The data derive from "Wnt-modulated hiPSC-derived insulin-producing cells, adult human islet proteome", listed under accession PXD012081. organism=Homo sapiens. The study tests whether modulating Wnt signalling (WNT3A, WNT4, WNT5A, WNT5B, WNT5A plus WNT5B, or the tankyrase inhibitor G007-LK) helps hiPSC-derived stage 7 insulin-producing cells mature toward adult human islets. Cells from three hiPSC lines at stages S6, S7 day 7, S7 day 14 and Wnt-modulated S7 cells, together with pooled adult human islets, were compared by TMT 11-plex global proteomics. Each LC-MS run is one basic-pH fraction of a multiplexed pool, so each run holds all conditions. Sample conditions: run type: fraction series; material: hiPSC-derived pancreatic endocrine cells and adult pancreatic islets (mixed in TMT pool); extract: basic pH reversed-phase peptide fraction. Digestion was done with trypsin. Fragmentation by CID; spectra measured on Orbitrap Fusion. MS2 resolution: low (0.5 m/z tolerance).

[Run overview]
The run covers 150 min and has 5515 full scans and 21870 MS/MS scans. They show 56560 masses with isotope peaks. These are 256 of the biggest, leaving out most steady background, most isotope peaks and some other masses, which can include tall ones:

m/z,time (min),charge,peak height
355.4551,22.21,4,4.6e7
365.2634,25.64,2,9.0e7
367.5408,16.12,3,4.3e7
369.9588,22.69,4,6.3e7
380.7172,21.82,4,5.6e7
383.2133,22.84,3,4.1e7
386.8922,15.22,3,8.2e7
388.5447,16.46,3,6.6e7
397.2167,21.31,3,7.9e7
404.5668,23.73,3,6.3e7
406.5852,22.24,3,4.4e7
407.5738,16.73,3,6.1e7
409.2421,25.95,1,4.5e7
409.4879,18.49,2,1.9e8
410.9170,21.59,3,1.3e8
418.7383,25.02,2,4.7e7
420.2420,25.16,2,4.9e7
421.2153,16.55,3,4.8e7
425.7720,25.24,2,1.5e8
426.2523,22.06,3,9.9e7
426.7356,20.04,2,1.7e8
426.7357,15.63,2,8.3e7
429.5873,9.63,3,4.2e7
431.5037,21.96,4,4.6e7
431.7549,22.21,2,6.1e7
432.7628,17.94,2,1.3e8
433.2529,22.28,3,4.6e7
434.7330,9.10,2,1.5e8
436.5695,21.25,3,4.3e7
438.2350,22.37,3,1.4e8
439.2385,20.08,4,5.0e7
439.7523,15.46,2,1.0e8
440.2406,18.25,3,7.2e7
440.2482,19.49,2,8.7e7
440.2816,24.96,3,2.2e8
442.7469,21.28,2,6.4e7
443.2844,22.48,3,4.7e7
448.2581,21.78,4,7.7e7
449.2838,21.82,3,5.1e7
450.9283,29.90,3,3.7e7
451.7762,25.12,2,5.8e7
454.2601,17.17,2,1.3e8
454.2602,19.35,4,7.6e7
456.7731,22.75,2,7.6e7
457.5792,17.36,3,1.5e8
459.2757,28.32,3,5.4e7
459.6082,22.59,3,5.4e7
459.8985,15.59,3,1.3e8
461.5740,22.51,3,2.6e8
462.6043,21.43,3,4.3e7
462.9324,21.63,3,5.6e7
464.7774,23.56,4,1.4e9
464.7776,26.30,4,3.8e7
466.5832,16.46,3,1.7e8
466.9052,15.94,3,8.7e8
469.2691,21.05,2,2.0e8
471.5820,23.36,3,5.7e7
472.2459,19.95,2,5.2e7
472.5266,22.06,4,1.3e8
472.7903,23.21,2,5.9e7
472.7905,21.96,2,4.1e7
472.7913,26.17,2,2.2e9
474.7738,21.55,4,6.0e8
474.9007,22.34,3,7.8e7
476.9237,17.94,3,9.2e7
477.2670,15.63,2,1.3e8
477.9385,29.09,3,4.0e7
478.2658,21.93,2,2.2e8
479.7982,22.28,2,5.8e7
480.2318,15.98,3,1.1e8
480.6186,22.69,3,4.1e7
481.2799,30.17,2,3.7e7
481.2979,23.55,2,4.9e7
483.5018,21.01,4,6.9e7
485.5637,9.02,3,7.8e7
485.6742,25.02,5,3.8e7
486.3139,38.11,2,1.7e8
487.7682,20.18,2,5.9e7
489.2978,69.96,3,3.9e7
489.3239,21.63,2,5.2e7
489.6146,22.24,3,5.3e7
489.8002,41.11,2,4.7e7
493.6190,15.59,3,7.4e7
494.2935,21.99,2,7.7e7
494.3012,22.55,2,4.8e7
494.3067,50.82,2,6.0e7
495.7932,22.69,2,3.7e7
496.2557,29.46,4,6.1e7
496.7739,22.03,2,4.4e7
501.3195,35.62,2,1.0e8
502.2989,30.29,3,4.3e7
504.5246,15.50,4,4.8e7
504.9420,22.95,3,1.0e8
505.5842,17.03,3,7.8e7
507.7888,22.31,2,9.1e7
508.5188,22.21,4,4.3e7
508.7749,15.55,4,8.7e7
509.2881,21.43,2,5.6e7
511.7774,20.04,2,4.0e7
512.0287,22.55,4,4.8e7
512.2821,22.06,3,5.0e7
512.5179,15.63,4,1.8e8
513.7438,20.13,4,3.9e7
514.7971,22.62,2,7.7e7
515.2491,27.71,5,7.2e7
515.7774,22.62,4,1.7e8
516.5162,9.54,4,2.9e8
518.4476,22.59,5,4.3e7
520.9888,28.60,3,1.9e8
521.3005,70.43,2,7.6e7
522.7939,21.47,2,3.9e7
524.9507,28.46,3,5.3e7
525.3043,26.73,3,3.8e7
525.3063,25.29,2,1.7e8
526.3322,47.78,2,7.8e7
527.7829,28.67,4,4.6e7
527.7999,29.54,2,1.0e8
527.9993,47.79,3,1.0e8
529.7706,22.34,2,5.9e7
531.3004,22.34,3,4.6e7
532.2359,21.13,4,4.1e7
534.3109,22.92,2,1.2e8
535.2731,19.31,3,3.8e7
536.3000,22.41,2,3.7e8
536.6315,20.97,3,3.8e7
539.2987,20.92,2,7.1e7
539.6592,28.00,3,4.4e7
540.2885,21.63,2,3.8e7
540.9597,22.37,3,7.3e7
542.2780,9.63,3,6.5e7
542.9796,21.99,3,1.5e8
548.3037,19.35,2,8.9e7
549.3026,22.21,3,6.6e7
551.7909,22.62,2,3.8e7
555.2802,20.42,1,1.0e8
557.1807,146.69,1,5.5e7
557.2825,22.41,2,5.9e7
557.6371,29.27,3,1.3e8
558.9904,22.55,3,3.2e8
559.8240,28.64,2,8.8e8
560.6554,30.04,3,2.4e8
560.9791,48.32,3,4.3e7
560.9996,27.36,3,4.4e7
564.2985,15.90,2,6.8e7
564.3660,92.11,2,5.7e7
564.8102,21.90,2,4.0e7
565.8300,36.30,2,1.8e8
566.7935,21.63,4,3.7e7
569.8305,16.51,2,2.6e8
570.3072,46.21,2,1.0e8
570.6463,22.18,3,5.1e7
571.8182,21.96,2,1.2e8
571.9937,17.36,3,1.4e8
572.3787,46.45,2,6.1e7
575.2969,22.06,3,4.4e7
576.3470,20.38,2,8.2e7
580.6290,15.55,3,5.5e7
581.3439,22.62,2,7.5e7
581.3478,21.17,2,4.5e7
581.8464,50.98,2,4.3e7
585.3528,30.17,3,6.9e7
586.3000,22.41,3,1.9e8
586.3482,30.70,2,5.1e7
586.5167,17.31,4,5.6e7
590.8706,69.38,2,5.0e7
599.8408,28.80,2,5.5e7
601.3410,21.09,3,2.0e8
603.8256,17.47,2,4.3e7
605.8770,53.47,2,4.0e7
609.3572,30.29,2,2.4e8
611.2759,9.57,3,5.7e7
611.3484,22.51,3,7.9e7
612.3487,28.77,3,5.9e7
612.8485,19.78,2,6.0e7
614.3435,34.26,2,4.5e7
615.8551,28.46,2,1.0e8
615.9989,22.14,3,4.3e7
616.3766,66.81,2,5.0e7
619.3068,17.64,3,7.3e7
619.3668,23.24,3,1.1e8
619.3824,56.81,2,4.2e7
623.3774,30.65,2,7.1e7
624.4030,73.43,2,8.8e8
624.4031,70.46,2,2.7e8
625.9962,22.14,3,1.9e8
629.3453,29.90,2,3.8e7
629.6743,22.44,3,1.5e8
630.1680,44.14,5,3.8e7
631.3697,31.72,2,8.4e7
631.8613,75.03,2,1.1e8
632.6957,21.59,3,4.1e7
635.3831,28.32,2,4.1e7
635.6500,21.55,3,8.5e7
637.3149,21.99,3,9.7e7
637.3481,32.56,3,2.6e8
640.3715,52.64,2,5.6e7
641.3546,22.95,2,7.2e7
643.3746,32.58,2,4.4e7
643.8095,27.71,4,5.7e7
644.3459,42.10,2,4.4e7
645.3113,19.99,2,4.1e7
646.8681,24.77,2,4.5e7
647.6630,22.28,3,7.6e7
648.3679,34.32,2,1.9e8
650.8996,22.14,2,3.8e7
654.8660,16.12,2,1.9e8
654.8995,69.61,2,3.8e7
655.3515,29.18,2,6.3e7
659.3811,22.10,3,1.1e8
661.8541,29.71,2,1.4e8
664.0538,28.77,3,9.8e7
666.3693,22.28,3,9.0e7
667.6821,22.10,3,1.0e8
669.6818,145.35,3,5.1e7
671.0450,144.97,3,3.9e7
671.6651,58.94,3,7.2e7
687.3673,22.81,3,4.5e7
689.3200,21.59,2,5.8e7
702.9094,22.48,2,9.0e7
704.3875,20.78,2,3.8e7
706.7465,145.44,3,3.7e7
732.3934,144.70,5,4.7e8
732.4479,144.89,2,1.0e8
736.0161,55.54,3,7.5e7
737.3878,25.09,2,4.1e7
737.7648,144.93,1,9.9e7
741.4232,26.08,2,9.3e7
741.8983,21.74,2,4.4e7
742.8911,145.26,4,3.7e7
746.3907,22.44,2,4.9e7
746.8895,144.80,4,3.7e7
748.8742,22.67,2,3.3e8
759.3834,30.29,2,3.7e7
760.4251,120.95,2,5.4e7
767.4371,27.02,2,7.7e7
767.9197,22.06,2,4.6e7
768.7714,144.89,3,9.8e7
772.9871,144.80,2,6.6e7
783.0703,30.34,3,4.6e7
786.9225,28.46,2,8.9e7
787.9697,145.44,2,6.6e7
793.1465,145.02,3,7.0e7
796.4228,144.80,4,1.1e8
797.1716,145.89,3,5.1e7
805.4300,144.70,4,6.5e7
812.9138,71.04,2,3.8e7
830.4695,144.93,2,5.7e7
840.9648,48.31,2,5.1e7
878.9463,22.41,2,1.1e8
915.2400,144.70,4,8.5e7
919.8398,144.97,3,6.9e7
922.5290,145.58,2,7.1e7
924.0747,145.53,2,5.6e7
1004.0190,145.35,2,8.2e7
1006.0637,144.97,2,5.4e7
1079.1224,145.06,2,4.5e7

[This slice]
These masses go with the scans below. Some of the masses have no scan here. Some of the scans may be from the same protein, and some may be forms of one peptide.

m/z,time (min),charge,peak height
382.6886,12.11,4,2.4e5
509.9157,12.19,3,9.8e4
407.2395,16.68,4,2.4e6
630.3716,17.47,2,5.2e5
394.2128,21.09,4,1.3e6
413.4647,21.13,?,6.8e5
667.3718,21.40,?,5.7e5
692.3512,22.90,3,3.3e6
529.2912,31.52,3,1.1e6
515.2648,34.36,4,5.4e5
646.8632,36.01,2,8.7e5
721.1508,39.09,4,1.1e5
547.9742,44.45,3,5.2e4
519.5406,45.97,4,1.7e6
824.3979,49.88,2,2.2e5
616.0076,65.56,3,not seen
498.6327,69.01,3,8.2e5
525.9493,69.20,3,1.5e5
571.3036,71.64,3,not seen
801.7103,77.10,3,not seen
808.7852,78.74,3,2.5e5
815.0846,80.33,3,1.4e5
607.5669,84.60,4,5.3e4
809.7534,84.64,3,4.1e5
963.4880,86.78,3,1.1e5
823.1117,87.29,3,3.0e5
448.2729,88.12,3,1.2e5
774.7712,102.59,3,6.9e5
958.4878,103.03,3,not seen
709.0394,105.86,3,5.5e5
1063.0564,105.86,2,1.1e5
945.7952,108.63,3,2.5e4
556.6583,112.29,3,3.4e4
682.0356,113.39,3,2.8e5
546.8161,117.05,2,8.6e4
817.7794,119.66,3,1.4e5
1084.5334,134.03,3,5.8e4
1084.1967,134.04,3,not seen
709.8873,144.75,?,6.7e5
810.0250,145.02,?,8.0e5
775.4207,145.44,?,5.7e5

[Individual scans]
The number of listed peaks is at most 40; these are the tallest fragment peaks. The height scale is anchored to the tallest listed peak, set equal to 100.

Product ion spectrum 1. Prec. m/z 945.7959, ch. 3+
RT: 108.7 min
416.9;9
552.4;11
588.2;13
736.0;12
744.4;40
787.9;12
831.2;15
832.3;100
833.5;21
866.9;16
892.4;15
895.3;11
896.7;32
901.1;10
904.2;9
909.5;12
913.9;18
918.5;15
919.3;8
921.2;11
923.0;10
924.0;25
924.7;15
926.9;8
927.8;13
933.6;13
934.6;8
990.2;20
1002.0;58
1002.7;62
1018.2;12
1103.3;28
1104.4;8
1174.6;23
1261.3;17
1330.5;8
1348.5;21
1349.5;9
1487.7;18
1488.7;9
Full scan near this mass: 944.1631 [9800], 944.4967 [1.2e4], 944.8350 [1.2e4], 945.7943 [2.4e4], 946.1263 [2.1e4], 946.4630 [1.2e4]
Assignment: [TMT6plex]-SPSEC[Carbamidomethyl]SLIASSPEENWPAC[Carbamidomethyl]QK[TMT6plex] [highly likely, 90%]
Ions assigned:
y10^2	744.4
y11^2 or b13^2	787.9
y12^2	831.2
y5	832.3
y13^2	866.9
b15^2	909.5
b7	990.2
b16^2	1002.7
y6	1018.2
b8 or y17^2	1103.3
b9	1174.6
y8 or b10	1261.3
b11-H2O	1330.5
b11	1348.5
b11 13C	1349.5
y10	1487.7
y10 13C	1488.7

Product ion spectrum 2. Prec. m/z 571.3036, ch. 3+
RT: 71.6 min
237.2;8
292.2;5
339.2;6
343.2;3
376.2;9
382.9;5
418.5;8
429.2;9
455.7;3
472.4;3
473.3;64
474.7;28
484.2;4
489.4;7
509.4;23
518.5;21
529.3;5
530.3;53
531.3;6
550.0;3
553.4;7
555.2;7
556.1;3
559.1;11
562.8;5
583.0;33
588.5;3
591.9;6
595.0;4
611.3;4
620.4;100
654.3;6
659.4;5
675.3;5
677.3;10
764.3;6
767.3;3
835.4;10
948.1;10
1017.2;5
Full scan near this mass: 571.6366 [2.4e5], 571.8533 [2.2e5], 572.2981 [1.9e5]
Assignment: [TMT6plex]-C[Carbamidomethyl]TP[Oxidation]AC[Carbamidomethyl]ISFGPK[TMT6plex] [more likely than not, 70%]
Ions assigned:
y4^2	339.2
y1	376.2
y5^2	382.9
y2	473.3
b6^2	474.7
b7-H2O^2	509.4
b7^2	518.5
y3	530.3
y3 13C	531.3
b8-H2O^2	583.0
b8^2	591.9
b9^2	620.4
y4-H2O	659.4
b4	675.3
y4	677.3
y5	764.3
b5	835.4
b6	948.1

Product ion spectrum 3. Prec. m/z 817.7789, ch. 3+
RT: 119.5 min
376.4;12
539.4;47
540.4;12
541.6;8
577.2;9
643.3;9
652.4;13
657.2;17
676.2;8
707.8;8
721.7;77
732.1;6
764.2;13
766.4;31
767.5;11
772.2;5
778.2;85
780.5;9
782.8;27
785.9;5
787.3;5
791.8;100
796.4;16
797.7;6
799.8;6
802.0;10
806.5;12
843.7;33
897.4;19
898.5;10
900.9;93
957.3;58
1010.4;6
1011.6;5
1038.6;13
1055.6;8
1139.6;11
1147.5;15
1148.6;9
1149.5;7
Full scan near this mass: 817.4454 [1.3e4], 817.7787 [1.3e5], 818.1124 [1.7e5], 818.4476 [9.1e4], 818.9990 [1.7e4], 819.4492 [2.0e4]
Assignment: [TMT6plex]-TK[TMT6plex]EYTAC[Carbamidomethyl]ELMNIYK[TMT6plex] [almost certain, 99%]
Ions assigned:
y1	376.4
y2	539.4
y2 13C	540.4
y3	652.4
b7^2	657.2
y13^3	707.8
b8^2	721.7
y4	766.4
y4 13C	767.5
b9^2	778.2
b10^2	843.7
y5	897.4
y5 13C	898.5
b11^2	900.9
b12^2	957.3
b13^2	1038.6
y7	1139.6

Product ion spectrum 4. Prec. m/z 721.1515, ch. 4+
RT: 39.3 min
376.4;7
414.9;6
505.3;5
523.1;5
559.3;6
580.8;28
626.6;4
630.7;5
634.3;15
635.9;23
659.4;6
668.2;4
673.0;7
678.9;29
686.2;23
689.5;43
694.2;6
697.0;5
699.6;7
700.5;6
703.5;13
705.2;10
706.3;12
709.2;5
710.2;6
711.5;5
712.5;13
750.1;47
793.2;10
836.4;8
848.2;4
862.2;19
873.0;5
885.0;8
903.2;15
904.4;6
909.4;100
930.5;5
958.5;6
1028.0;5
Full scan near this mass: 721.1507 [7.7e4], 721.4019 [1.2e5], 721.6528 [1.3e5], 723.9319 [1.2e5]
Assignment: [TMT6plex]-K[TMT6plex]LQSEDSAK[TMT6plex]TEEVDEEK[TMT6plex] [almost certain, 99%]
Ions assigned:
y1	376.4
b3^2	414.9
y2	505.3
b6^2	580.8
y3	634.3
b11^3	635.9
b8^2	659.4
b12^3	678.9
b14^3	750.1
b15^3	793.2
b16^3	836.4
y11^2	862.2

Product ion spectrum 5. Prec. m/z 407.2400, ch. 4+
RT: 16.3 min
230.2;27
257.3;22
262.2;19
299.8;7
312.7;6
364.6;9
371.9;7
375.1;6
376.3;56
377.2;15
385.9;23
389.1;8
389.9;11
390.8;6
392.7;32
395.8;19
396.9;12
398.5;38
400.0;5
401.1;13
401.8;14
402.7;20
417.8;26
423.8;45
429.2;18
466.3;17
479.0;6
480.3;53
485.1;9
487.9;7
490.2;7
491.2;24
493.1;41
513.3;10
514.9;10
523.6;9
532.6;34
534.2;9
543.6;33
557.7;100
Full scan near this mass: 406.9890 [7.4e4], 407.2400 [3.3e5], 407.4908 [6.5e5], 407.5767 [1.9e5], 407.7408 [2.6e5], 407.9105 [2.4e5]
Assignment: [TMT6plex]-VLREEQEHK[TMT6plex] [almost certain, 98%]
Ions assigned:
b3^2	299.8
b4^2	364.6
y1	376.3
y1 13C	377.2
y4^2	385.9
y7^3	395.8
b6^2	493.1
y2	513.3
y6^2	514.9
b7^2	557.7

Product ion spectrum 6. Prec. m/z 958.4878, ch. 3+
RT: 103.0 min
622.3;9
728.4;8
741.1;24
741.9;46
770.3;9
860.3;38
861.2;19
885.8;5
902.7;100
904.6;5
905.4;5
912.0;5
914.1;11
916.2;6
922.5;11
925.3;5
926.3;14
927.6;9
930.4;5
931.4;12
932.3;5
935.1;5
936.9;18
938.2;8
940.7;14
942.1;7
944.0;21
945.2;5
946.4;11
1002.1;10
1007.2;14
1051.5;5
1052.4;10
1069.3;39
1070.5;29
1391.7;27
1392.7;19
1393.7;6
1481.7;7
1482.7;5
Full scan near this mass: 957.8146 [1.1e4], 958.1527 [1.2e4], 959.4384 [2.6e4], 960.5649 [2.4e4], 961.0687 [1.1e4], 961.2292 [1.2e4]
Assignment: [TMT6plex]-ATLGPTPTTPPQPPDPSQPPPGPMQH as its M+1 isotope [less likely, 35%]
Ions assigned:
y14^2	741.1
b6	770.3
y8	860.3
y8 13C	861.2
y17^2	902.7
y18-H2O^2	944.0
b18^2	1007.2
b9-H2O	1051.5
y20^2	1052.4
b9	1069.3
b9 13C	1070.5
b12	1391.7
b12 13C	1392.7
y14	1481.7
y14 13C	1482.7

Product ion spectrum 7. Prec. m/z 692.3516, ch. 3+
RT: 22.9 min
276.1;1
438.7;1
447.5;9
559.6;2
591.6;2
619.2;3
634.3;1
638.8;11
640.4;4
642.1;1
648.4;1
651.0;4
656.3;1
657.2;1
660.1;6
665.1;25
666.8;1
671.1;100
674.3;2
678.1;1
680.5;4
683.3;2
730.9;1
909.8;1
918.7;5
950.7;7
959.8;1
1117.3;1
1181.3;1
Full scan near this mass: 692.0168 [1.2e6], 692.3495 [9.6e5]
Assignment: [TMT6plex]-RYEM[Oxidation]LQDNVEGYRR as its M+1 isotope [more likely than not, 70%]
Ions assigned:
y7^2	447.5
y9-H2O^2	559.6
b7^2	591.6
b3-H2O	660.1
b13^2	950.7

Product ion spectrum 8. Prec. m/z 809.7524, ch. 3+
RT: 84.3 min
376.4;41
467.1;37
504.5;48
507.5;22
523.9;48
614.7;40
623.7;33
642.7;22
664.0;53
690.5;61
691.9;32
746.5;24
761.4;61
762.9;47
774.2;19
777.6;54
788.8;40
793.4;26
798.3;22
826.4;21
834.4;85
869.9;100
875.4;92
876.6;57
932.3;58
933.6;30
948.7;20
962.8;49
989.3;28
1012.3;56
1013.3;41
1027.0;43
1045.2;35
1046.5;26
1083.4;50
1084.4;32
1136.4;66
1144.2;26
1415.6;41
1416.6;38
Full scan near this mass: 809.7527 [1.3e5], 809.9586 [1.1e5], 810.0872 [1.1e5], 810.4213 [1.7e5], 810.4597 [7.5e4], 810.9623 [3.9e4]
Assignment: [TMT6plex]-C[Carbamidomethyl]GGPGC[Carbamidomethyl]GGLVTVAHNAWQK[TMT6plex] [almost certain, 99%]
Ions assigned:
y1	376.4
y2	504.5
b11^2	623.7
y9^2	642.7
b12-H2O^2	664.0
y3	690.5
y10^2	691.9
y4	761.4
b16^2	869.9
b7 or y5	875.4
b8	932.3
y16^2 or b17^2	962.8
y6	1012.3
y6 13C	1013.3
y7	1083.4
y7 13C	1084.4
b10	1144.2
b13	1415.6
b13 13C	1416.6

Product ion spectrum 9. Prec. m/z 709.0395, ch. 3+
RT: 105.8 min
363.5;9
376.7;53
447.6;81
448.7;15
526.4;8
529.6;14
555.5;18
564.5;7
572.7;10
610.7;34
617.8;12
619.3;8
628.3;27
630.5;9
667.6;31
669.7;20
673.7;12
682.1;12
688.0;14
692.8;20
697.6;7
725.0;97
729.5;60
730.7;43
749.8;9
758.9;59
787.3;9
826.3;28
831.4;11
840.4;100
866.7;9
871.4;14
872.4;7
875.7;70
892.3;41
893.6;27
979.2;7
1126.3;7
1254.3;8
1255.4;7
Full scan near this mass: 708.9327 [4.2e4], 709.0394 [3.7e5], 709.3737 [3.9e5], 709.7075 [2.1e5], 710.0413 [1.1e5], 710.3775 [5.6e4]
Assignment: [TMT6plex]-EGITVYSM[Oxidation]QFGGYAK[TMT6plex] [almost certain, 99%]
Ions assigned:
y1	376.7
y2	447.6
y2 13C	448.7
b3	529.6
y3	610.7
b9^2	628.3
b4	630.5
y4	667.6
b10-H2O^2	692.8
b5	729.5
b12-H2O^2	749.8
b14-H2O^2	866.7
b14^2	875.7

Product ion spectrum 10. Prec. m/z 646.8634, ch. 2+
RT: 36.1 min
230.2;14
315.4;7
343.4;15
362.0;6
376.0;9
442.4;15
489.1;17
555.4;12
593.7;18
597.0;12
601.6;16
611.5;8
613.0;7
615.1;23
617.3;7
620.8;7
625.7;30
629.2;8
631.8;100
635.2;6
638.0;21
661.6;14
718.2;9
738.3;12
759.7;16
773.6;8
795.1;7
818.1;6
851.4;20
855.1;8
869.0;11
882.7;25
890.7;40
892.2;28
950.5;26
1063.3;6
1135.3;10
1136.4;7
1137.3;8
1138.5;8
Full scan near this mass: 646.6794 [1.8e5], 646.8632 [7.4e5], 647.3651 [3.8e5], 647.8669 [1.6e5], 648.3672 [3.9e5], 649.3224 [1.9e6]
Assignment: [TMT6plex]-LVISSGC[Carbamidomethyl]ATR [highly likely, 90%]
Ions assigned:
a1	315.4
b1	343.4
b2	442.4
b3	555.4
p-H2O^2	638.0
y7	738.3
y8	851.4
y9	950.5

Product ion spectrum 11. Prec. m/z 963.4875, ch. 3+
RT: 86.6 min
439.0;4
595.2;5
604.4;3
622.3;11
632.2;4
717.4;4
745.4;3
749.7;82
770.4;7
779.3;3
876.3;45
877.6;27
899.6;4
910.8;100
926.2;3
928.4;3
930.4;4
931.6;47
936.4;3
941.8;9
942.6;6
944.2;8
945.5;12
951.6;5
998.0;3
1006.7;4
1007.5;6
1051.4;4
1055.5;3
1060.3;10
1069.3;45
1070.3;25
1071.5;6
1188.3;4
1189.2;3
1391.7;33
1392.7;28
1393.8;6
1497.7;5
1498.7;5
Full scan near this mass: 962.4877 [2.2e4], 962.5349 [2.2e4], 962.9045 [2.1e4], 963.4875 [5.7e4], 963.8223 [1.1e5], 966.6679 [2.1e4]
Assignment: [TMT6plex]-ATLGPTPTTPPQPPDPSQPPPGPM[Oxidation]QH [about even, 60%]
Ions assigned:
b13^2	745.4
y14^2	749.7
b6	770.4
y7	779.3
y8	876.3
b16^2	899.6
y17^2	910.8
b18-H2O^2	998.0
b18^2	1007.5
b19^2	1055.5
y20^2	1060.3
b9	1069.3
b9 13C	1070.3
b12	1391.7
b12 13C	1392.7
y14	1497.7
y14 13C	1498.7

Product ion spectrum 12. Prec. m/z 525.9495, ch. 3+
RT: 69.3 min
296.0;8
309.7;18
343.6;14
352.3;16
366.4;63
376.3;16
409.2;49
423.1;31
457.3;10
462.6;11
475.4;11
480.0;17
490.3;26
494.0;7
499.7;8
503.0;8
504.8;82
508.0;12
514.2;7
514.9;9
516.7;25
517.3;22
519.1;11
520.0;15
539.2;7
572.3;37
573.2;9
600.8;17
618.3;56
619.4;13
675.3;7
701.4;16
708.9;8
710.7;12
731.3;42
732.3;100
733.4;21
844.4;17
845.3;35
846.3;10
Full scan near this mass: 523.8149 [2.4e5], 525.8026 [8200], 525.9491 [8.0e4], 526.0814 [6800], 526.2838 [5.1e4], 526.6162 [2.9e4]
Assignment: [TMT6plex]-LM[Oxidation]QLIC[Carbamidomethyl]YPHR [almost certain, 99%]
Ions assigned:
y5^2 or b4^2	366.4
y3	409.2
y6^2 or b5^2	423.1
y7^2	480.0
b2	490.3
b6-H2O^2	494.0
b6^2	503.0
p-H2O^3	520.0
y4	572.3
y4 13C	573.2
b3	618.3
b3 13C	619.4
b9^2	701.4
y5	732.3
y5 13C	733.4
b5	844.4
y6	845.3
y6 13C	846.3

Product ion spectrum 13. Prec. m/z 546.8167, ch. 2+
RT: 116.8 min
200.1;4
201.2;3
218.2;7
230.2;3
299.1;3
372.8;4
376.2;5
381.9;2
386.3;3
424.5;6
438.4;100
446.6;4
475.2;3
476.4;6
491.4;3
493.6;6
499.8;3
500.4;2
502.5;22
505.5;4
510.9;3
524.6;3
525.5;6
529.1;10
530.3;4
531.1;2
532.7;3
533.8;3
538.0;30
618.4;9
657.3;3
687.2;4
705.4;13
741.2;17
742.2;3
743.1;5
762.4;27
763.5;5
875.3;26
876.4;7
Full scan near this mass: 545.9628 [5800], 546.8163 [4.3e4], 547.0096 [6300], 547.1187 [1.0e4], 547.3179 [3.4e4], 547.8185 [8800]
Assignment: [TMT6plex]-FQLSGLQA [almost certain, 99%]
Ions assigned:
y2-H2O	200.1
y5	475.2
p-H2O^2	538.0
b3	618.4
b4	705.4
b5	762.4
b5 13C	763.5
b6	875.3
b6 13C	876.4

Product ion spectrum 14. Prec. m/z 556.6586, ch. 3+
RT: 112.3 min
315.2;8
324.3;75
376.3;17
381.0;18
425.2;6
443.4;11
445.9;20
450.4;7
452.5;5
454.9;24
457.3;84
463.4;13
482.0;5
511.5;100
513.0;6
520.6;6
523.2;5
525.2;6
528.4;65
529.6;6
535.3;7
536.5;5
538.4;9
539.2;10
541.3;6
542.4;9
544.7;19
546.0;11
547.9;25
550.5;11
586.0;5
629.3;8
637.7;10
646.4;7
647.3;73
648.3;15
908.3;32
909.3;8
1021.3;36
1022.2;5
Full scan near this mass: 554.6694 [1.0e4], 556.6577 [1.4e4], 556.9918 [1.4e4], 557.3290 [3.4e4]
Assignment: [TMT6plex]-LTDTTFLPSSK[TMT6plex] [almost certain, 99%]
Ions assigned:
a1	315.2
y4^2	324.3
y1	376.3
y5^2 or b5^2	381.0
y2	463.4
b7^2	511.5
b3-H2O	541.3
y4-H2O	629.3
b10-H2O^2	637.7
y4	647.3
y4 13C	648.3
b6	908.3
b6 13C	909.3

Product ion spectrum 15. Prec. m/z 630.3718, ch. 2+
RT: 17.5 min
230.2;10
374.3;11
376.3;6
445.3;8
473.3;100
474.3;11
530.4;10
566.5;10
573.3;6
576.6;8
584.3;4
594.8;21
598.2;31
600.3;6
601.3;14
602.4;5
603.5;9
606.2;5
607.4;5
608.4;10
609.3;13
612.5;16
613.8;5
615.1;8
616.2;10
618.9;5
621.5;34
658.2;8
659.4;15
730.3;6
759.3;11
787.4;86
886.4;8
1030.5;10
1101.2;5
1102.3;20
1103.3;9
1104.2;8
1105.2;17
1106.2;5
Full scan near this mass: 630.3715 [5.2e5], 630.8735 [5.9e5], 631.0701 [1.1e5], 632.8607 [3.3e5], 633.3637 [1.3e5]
Assignment: [TMT6plex]-ENVSQPK[TMT6plex] [about even, 45%]
Ions assigned:
y1	376.3
a2	445.3
y2 or b2	473.3
y3-NH3	584.3
y3	601.3
y3 13C	602.4
p-H2O^2	621.5
b4	659.4
y5 or b5	787.4

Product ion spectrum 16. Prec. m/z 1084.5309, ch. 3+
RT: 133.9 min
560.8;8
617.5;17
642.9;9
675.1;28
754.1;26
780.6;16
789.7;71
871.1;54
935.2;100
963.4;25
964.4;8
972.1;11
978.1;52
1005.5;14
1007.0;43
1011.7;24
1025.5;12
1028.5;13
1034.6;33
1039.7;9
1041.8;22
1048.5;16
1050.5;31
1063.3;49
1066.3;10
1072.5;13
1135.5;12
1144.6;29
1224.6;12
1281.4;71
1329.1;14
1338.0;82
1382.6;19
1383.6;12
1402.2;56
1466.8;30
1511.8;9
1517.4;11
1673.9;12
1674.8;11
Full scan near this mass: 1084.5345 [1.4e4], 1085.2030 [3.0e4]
Assignment: [TMT6plex]-DK[TMT6plex]EAM[Oxidation]ALDGTAYQGSSSTC[Carbamidomethyl]ILQ[Deamidated]ETSL [highly likely, 85%]
Ions assigned:
b6^2	560.8
b7^2	617.5
b8^2	675.1
b10^2	754.1
b11^2	789.7
b12^2	871.1
b13^2	935.2
b14^2	963.4
b15^2	1007.0
b16-H2O^2	1041.8
y9-NH3	1048.5
b16^2	1050.5
y10-NH3 or b18-H2O^2	1135.5
b18^2	1144.6
b19^2	1224.6
b20^2	1281.4
b21-NH3^2 or b21-H2O^2	1329.1
b21^2	1338.0
b22^2	1402.2
b23^2	1466.8
y14	1511.8
b24^2	1517.4

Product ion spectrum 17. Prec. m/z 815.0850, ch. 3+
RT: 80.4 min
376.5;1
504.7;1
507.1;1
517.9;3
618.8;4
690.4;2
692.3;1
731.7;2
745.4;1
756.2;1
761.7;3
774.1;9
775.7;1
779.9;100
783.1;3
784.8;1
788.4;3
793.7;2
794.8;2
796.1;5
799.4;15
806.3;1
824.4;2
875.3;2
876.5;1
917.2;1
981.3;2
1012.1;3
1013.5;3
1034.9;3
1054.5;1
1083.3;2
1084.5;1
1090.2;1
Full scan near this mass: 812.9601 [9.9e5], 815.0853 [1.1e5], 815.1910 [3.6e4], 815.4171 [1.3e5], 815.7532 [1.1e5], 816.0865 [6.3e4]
Assignment: [TMT6plex]-C[Carbamidomethyl]GGP[Oxidation]GC[Carbamidomethyl]GGLVTVAHNAWQK[TMT6plex] [less likely, 35%]
Ions assigned:
y5	875.3
y5 13C	876.5
b18^2	1034.9

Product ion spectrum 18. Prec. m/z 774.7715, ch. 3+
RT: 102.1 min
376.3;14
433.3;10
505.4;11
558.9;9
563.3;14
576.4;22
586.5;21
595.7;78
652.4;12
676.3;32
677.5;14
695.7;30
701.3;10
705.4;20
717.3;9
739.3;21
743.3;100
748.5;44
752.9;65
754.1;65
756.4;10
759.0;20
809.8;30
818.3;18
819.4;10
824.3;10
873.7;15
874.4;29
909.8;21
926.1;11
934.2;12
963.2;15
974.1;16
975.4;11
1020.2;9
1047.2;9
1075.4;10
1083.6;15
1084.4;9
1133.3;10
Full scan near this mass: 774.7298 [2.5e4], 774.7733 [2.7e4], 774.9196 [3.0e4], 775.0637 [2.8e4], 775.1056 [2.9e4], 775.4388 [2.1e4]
Assignment: [TMT6plex]-EK[TMT6plex]GSTLDLSDLEAEK[TMT6plex] [almost certain, 99%]
Ions assigned:
y1	376.3
y2	505.4
y3	576.4
b7-H2O^2	586.5
b7^2	595.7
b9^2	695.7
y4	705.4
b10^2	752.9
b11^2	809.8
y5	818.3
y5 13C	819.4
b12^2	874.4
b13^2	909.8

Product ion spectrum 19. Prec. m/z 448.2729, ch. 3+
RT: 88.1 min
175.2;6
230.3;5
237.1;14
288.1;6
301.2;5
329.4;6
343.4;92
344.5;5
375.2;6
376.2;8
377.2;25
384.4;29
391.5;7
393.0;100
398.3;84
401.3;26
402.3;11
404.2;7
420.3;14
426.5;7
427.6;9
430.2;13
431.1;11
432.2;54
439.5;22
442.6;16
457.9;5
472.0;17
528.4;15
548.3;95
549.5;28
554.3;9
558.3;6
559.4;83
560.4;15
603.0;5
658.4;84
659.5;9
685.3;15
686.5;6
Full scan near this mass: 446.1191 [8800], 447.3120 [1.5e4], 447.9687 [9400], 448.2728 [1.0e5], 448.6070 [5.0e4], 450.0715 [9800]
Assignment: [TMT6plex]-VTEVHFLLR [almost certain, 99%]
Ions assigned:
y1	175.2
y2	288.1
a1	301.2
y5^2	343.4
y6^2	393.0
b5^2	398.3
y3	401.3
b2	430.2
p-H2O^3	442.6
b6^2	472.0
b7^2	528.4
y4	548.3
y4 13C	549.5
b3	559.4
b3 13C	560.4
b4	658.4
b4 13C	659.5
y5	685.3
y5 13C	686.5

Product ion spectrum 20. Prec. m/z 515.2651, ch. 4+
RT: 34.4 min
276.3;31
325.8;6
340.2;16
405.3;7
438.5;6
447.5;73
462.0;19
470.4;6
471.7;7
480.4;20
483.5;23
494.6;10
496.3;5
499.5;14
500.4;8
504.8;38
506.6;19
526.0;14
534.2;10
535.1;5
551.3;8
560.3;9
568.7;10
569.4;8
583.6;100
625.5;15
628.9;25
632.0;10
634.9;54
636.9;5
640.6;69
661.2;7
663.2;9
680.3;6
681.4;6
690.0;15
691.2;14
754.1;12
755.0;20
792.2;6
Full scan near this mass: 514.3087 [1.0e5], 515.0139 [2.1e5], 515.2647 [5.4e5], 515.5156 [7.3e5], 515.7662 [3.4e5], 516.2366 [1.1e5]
Assignment: [TMT6plex]-RYEMLQDNVEGYRR [almost certain, 99%]
Ions assigned:
y4^2	276.3
b4^2	405.3
y7^2	447.5
b5^2	462.0
y8^2	504.8
b6^2	526.0
y4-NH3	534.2
y4	551.3
y9^2	568.7
b7^2	583.6
y10^2	625.5
b13^3	628.9
b8^2	640.6
y5-NH3	663.2
y5	680.3
b9^2	690.0

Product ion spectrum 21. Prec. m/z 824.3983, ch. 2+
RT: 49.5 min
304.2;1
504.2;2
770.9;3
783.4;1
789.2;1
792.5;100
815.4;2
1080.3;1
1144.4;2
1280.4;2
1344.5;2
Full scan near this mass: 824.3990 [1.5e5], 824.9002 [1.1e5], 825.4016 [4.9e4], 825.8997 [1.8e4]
Assignment: [TMT6plex]-YFQM[Oxidation]SLEAEER [highly likely, 90%]
Ions assigned:
y2	304.2
y4	504.2

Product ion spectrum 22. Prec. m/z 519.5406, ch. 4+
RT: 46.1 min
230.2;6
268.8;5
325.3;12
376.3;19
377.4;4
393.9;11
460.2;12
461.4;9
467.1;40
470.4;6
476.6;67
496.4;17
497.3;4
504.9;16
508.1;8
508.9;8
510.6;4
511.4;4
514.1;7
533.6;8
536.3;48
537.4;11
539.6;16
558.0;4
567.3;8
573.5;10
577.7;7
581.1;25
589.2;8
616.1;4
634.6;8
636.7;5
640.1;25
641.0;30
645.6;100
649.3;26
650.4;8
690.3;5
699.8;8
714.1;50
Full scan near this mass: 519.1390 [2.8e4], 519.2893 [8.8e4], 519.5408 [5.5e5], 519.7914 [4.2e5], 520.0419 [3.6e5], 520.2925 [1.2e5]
Assignment: [TMT6plex]-DDETIK[TMT6plex]EHLC[Carbamidomethyl]K[TMT6plex] [almost certain, 99%]
Ions assigned:
y2^2	268.8
y3^2	325.3
y1	376.3
y1 13C	377.4
b2	460.2
b8^3	476.6
y8^3	496.4
y2	536.3
y2 13C	537.4
y9^3	539.6
b6^2	581.1
b3	589.2
b7^2	645.6
y3	649.3
y3 13C	650.4
b4	690.3
b8^2	714.1

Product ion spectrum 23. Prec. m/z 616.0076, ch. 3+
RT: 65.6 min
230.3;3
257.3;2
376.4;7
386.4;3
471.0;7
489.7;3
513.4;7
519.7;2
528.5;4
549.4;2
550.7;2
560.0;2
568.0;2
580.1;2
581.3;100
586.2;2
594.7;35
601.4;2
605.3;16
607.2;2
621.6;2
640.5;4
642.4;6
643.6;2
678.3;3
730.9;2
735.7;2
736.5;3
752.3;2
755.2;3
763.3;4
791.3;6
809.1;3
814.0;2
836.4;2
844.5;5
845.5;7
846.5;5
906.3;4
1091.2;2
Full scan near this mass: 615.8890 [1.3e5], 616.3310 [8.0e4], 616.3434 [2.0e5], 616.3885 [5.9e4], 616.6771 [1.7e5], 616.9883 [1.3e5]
Assignment: [TMT6plex]-DIYGLN[Deamidated]GQIEHK[TMT6plex] [almost certain, 98%]
Ions assigned:
y2^2	257.3
y1	376.4
y6^2	471.0
y2	513.4
y7^2	528.5
y9-NH3^2	605.3
y3	642.4
b4	678.3
y4	755.2
b5	791.3

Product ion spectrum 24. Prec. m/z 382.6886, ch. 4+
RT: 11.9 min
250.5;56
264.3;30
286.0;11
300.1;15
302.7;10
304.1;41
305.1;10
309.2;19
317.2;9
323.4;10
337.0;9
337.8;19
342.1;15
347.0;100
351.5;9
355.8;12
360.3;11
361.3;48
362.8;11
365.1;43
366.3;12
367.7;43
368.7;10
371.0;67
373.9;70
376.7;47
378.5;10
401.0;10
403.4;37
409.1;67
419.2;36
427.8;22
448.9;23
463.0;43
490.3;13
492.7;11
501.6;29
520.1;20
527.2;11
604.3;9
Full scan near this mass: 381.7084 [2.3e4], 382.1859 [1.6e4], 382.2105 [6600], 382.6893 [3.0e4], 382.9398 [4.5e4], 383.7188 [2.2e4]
Assignment: [TMT6plex]-C[Carbamidomethyl]HFIHNADER [almost certain, 99%]
Ions assigned:
b2^2	264.3
y5^2	302.7
y2	304.1
b3^2	337.8
b6^3	347.0
p-H2O^4	378.5
b8^3	409.1
y3	419.2
y7^2	427.8
b5^2	463.0
y4	490.3
b2	527.2
y5	604.3

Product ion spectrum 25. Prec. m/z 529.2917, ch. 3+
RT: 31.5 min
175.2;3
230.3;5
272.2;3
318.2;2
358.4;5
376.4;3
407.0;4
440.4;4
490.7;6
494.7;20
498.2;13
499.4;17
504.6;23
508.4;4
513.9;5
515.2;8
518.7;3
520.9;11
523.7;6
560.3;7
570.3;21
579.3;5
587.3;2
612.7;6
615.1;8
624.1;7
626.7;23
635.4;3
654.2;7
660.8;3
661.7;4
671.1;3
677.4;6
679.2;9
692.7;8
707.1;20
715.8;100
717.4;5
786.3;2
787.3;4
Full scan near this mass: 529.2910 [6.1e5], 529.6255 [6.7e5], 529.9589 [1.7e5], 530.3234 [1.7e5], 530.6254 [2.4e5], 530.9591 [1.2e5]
Assignment: [TMT6plex]-QK[TMT6plex]YEMLC[Carbamidomethyl]R [highly likely, 95%]
Ions assigned:
y1	175.2
b4^2	504.6
b5^2	570.3
y4	579.3
y7^2	615.1
b6^2	626.7
b2	715.8

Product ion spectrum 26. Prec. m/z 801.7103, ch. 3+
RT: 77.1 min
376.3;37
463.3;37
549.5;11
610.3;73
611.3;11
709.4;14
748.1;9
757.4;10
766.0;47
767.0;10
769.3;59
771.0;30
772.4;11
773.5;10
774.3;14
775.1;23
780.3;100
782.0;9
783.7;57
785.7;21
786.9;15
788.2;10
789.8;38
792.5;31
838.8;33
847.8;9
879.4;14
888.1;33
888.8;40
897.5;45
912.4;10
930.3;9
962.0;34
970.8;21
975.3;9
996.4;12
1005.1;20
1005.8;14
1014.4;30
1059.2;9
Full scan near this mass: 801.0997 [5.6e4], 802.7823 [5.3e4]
Assignment: [TMT6plex]-W[Oxidation]NSPAEEGSSDC[Carbamidomethyl]EVFSK[TMT6plex] [less likely, 25%]; alternatively [TMT6plex]-WNSP[Oxidation]AEEGSSDC[Carbamidomethyl]EVFSK[TMT6plex] [less likely, 10%]
Too few site-determining ions to place the modification firmly.
Ions assigned (first sequence):
y1	376.3
y2	463.3
y3	610.3
y3 13C	611.3
y4	709.4
b12-H2O^2	774.3
b12^2	783.7
b13^2	847.8
b14^2	897.5
b6-H2O	912.4
b15-H2O^2	962.0
b15^2	970.8
b16^2	1014.4

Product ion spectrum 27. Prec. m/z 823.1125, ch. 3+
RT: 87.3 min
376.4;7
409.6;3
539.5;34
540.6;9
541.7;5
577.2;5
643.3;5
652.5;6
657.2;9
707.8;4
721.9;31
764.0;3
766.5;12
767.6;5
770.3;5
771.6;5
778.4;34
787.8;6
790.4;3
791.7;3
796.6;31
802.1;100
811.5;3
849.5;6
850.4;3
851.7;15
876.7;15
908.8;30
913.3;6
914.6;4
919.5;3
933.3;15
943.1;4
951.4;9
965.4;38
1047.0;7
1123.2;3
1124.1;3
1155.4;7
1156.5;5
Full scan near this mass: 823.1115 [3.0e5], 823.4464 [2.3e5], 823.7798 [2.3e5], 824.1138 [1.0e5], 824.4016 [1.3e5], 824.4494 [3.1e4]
Relative to scan 3, this peptide measures about 16.00 Da heavier. Shared peaks include scan 3's b7^2, b9^2, y1, y2, y3 and y4. Moved by the same mass, divided by the ion's charge: scan 3's b10^2 to 851.7, b11^2 to 908.8, b12^2 to 965.4, y5 to 913.3.
Assignment: [TMT6plex]-TK[TMT6plex]EYTAC[Carbamidomethyl]ELM[Oxidation]NIYK[TMT6plex] [almost certain, 99%]
Ions assigned:
y1	376.4
y2	539.5
y2 13C	540.6
y3	652.5
b7^2	657.2
y4	766.5
y4 13C	767.6
b9^2	778.4
b10^2	851.7
b11^2	908.8
y5	913.3
b12^2	965.4

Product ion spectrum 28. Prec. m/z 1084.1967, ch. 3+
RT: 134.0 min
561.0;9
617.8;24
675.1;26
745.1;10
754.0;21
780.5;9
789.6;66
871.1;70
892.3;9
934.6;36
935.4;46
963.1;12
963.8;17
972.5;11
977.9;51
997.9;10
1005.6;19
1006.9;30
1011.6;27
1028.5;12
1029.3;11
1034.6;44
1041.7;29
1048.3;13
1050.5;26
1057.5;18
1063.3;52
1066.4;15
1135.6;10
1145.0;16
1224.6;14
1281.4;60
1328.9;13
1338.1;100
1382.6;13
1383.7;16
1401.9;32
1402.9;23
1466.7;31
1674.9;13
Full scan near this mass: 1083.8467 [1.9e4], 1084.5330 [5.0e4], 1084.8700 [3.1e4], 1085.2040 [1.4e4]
Against scan 16, the neutral mass is about 1.00 Da lighter. Recurring here: scan 16's b15^2, b16^2, b18^2, b19^2, b20^2, b21^2, b22^2 and b23^2.
Assignment: [TMT6plex]-DK[TMT6plex]EAM[Oxidation]ALDGTAYQGSSSTC[Carbamidomethyl]ILQETSL [almost certain, 99%]
Ions assigned:
b6^2	561.0
b7^2	617.8
b8^2	675.1
b10^2	754.0
b11^2	789.6
b12^2	871.1
b13^2	935.4
b14^2	963.8
b15-H2O^2	997.9
b15^2	1006.9
b16-H2O^2	1041.7
b16^2	1050.5
b18-H2O^2	1135.6
b18^2	1145.0
b19^2	1224.6
b20^2	1281.4
b21-H2O^2	1328.9
b21^2	1338.1
y13	1382.6
b22^2	1401.9
b23^2	1466.7

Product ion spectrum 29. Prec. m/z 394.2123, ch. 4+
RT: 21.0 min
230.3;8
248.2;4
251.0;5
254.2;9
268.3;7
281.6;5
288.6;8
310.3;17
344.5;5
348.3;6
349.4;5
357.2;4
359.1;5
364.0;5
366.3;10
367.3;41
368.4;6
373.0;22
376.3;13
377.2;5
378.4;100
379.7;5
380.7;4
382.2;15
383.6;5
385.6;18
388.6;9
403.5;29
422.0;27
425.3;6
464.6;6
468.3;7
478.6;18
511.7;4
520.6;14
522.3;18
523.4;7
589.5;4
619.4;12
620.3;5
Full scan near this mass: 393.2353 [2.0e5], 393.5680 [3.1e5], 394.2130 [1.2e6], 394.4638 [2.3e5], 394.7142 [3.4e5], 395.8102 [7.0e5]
Assignment: [TMT6plex]-HPAC[Carbamidomethyl]M[Oxidation]LPPHLR [almost certain, 99%]
Ions assigned:
y5^2	310.3
b1	367.3
b1 13C	368.4
y10^3	403.5
b5^2	422.0
y3	425.3
b6^2	478.6
y8^2	520.6
y4	522.3
y4 13C	523.4
y5	619.4
y5 13C	620.3

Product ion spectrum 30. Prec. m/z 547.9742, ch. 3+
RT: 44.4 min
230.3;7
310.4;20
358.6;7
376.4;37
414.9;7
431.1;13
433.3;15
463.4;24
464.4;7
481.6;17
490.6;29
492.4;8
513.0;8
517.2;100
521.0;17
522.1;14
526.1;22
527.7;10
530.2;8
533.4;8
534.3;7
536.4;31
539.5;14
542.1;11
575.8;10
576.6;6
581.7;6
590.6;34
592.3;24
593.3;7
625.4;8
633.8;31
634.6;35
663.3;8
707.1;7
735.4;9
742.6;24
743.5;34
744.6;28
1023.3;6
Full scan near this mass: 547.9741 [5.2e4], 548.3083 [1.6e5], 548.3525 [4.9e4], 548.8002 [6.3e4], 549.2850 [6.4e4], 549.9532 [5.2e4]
Assignment: [TMT6plex]-DAVVTYTAESK[TMT6plex] [highly likely, 90%]
Ions assigned:
b5^2	358.6
y1	376.4
y2	463.4
b7-H2O^2	481.6
b7^2	490.6
b8-H2O^2	517.2
b8^2	526.1
p-H2O^3	542.1
b9^2	590.6
y3	592.3
y3 13C	593.3
b10^2	633.8
y4	663.3

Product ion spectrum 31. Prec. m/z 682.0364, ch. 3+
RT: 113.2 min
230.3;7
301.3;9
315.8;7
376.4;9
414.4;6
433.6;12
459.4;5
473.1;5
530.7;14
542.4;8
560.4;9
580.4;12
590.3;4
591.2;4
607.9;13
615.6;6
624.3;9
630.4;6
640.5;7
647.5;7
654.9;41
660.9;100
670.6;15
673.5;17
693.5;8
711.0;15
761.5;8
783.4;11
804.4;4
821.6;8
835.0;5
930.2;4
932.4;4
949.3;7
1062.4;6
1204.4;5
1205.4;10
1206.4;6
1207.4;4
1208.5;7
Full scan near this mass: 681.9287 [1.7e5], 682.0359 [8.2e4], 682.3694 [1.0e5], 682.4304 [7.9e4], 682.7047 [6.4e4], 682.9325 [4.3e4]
Assignment: [TMT6plex]-ERDFPSFAQLTM[Oxidation]K[TMT6plex] [almost certain, 99%]
Ions assigned:
b3^2	315.8
y1	376.4
y5^2	433.6
y7^2	542.4
b8^2	590.3
y3	624.3
b3	630.4
b10^2	711.0
b11^2	761.5

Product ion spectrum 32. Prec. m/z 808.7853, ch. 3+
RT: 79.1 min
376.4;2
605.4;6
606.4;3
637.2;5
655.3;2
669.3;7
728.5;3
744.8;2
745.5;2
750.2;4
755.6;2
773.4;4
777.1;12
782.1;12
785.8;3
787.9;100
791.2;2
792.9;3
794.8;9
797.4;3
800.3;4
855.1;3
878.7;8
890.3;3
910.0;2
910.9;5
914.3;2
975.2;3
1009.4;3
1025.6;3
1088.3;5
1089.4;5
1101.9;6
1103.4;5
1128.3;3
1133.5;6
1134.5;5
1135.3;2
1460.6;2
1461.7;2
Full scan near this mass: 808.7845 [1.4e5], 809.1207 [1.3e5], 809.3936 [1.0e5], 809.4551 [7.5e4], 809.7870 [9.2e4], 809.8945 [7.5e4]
Assignment: [TMT6plex]-IFDNM[Oxidation]K[TMT6plex]LPEQQTEK[TMT6plex] [highly likely, 90%]
Ions assigned:
y1	376.4
b3	605.4
b9^2	782.1
b11^2	910.0

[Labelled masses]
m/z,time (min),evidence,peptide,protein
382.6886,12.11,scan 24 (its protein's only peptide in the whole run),[TMT6plex]-C[Carbamidomethyl]HFIHNADER,ZFP36L2 (rests on one peptide)
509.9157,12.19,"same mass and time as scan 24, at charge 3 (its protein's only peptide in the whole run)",[TMT6plex]-C[Carbamidomethyl]HFIHNADER,ZFP36L2 (rests on one peptide)
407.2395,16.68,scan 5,[TMT6plex]-VLREEQEHK[TMT6plex],NCAPD2
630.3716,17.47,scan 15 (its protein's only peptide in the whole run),[TMT6plex]-ENVSQPK[TMT6plex] (only a guess),"KIF20B, if the peptide is right (rests on one peptide)"
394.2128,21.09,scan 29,[TMT6plex]-HPAC[Carbamidomethyl]M[Oxidation]LPPHLR,LAMA5
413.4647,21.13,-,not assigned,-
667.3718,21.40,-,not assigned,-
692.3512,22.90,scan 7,[TMT6plex]-RYEM[Oxidation]LQDNVEGYRR as its M+1 isotope (uncertain),"TPR, if the peptide is right"
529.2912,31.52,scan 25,[TMT6plex]-QK[TMT6plex]YEMLC[Carbamidomethyl]R,P4HA1
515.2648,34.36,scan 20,[TMT6plex]-RYEMLQDNVEGYRR,TPR
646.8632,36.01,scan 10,[TMT6plex]-LVISSGC[Carbamidomethyl]ATR,EXTL3
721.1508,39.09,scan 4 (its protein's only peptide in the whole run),[TMT6plex]-K[TMT6plex]LQSEDSAK[TMT6plex]TEEVDEEK[TMT6plex],BAZ1B (rests on one peptide)
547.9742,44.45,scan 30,[TMT6plex]-DAVVTYTAESK[TMT6plex],SLC12A2
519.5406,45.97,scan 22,[TMT6plex]-DDETIK[TMT6plex]EHLC[Carbamidomethyl]K[TMT6plex],LDAH
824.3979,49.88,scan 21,[TMT6plex]-YFQM[Oxidation]SLEAEER,LAMB1
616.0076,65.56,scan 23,[TMT6plex]-DIYGLN[Deamidated]GQIEHK[TMT6plex],LDAH
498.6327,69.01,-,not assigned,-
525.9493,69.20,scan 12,[TMT6plex]-LM[Oxidation]QLIC[Carbamidomethyl]YPHR,MED12
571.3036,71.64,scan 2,[TMT6plex]-C[Carbamidomethyl]TP[Oxidation]AC[Carbamidomethyl]ISFGPK[TMT6plex] (uncertain),"HSPA4, if the peptide is right"
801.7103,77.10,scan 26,[TMT6plex]-W[Oxidation]NSPAEEGSSDC[Carbamidomethyl]EVFSK[TMT6plex] (only a guess),"HSPA4, if the peptide is right"
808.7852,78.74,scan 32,[TMT6plex]-IFDNM[Oxidation]K[TMT6plex]LPEQQTEK[TMT6plex],ARFGEF1
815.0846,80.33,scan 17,[TMT6plex]-C[Carbamidomethyl]GGP[Oxidation]GC[Carbamidomethyl]GGLVTVAHNAWQK[TMT6plex] (only a guess),"LAMB1, if the peptide is right"
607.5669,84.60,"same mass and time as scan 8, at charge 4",[TMT6plex]-C[Carbamidomethyl]GGPGC[Carbamidomethyl]GGLVTVAHNAWQK[TMT6plex],LAMB1
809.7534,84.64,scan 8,[TMT6plex]-C[Carbamidomethyl]GGPGC[Carbamidomethyl]GGLVTVAHNAWQK[TMT6plex],LAMB1
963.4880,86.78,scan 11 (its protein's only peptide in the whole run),[TMT6plex]-ATLGPTPTTPPQPPDPSQPPPGPM[Oxidation]QH (uncertain),"PPP1R11, if the peptide is right (rests on one peptide)"
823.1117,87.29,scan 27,[TMT6plex]-TK[TMT6plex]EYTAC[Carbamidomethyl]ELM[Oxidation]NIYK[TMT6plex],FARSB
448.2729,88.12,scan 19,[TMT6plex]-VTEVHFLLR,EXTL3
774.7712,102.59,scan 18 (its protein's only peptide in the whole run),[TMT6plex]-EK[TMT6plex]GSTLDLSDLEAEK[TMT6plex],SCD (rests on one peptide)
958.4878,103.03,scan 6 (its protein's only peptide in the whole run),[TMT6plex]-ATLGPTPTTPPQPPDPSQPPPGPMQH as its M+1 isotope (only a guess),"PPP1R11, if the peptide is right (rests on one peptide)"
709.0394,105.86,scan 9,[TMT6plex]-EGITVYSM[Oxidation]QFGGYAK[TMT6plex],HEBP1
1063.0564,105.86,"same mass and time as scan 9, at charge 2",[TMT6plex]-EGITVYSM[Oxidation]QFGGYAK[TMT6plex],HEBP1
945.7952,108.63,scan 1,[TMT6plex]-SPSEC[Carbamidomethyl]SLIASSPEENWPAC[Carbamidomethyl]QK[TMT6plex],KIDINS220
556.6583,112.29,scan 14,[TMT6plex]-LTDTTFLPSSK[TMT6plex],WDCP
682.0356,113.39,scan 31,[TMT6plex]-ERDFPSFAQLTM[Oxidation]K[TMT6plex],MVD
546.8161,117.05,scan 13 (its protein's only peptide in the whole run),[TMT6plex]-FQLSGLQA,PLEKHJ1 (rests on one peptide)
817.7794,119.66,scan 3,[TMT6plex]-TK[TMT6plex]EYTAC[Carbamidomethyl]ELMNIYK[TMT6plex],FARSB
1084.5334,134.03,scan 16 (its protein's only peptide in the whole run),[TMT6plex]-DK[TMT6plex]EAM[Oxidation]ALDGTAYQGSSSTC[Carbamidomethyl]ILQ[Deamidated]ETSL,SLC5A6 (rests on one peptide)
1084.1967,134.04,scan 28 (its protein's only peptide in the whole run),[TMT6plex]-DK[TMT6plex]EAM[Oxidation]ALDGTAYQGSSSTC[Carbamidomethyl]ILQETSL,SLC5A6 (rests on one peptide)
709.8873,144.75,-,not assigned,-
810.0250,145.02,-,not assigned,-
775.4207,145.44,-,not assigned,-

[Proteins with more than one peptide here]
- Scans 8 and 21: 2 peptides of Laminin subunit beta-1 (LAMB1, P07942). These scans cover residues 1324-1334 and 1425-1443 of its 1786 residues. Scan 17 may belong here too.
- Scans 10 and 19: 2 peptides of Exostosin-like 3 (EXTL3, O43909). These scans cover residues 441-450 and 490-498 of its 919 residues.
- Scans 22 and 23: 2 peptides of Lipid droplet-associated hydrolase (LDAH, Q9H6V9). These scans cover residues 108-119 and 252-262 of its 325 residues.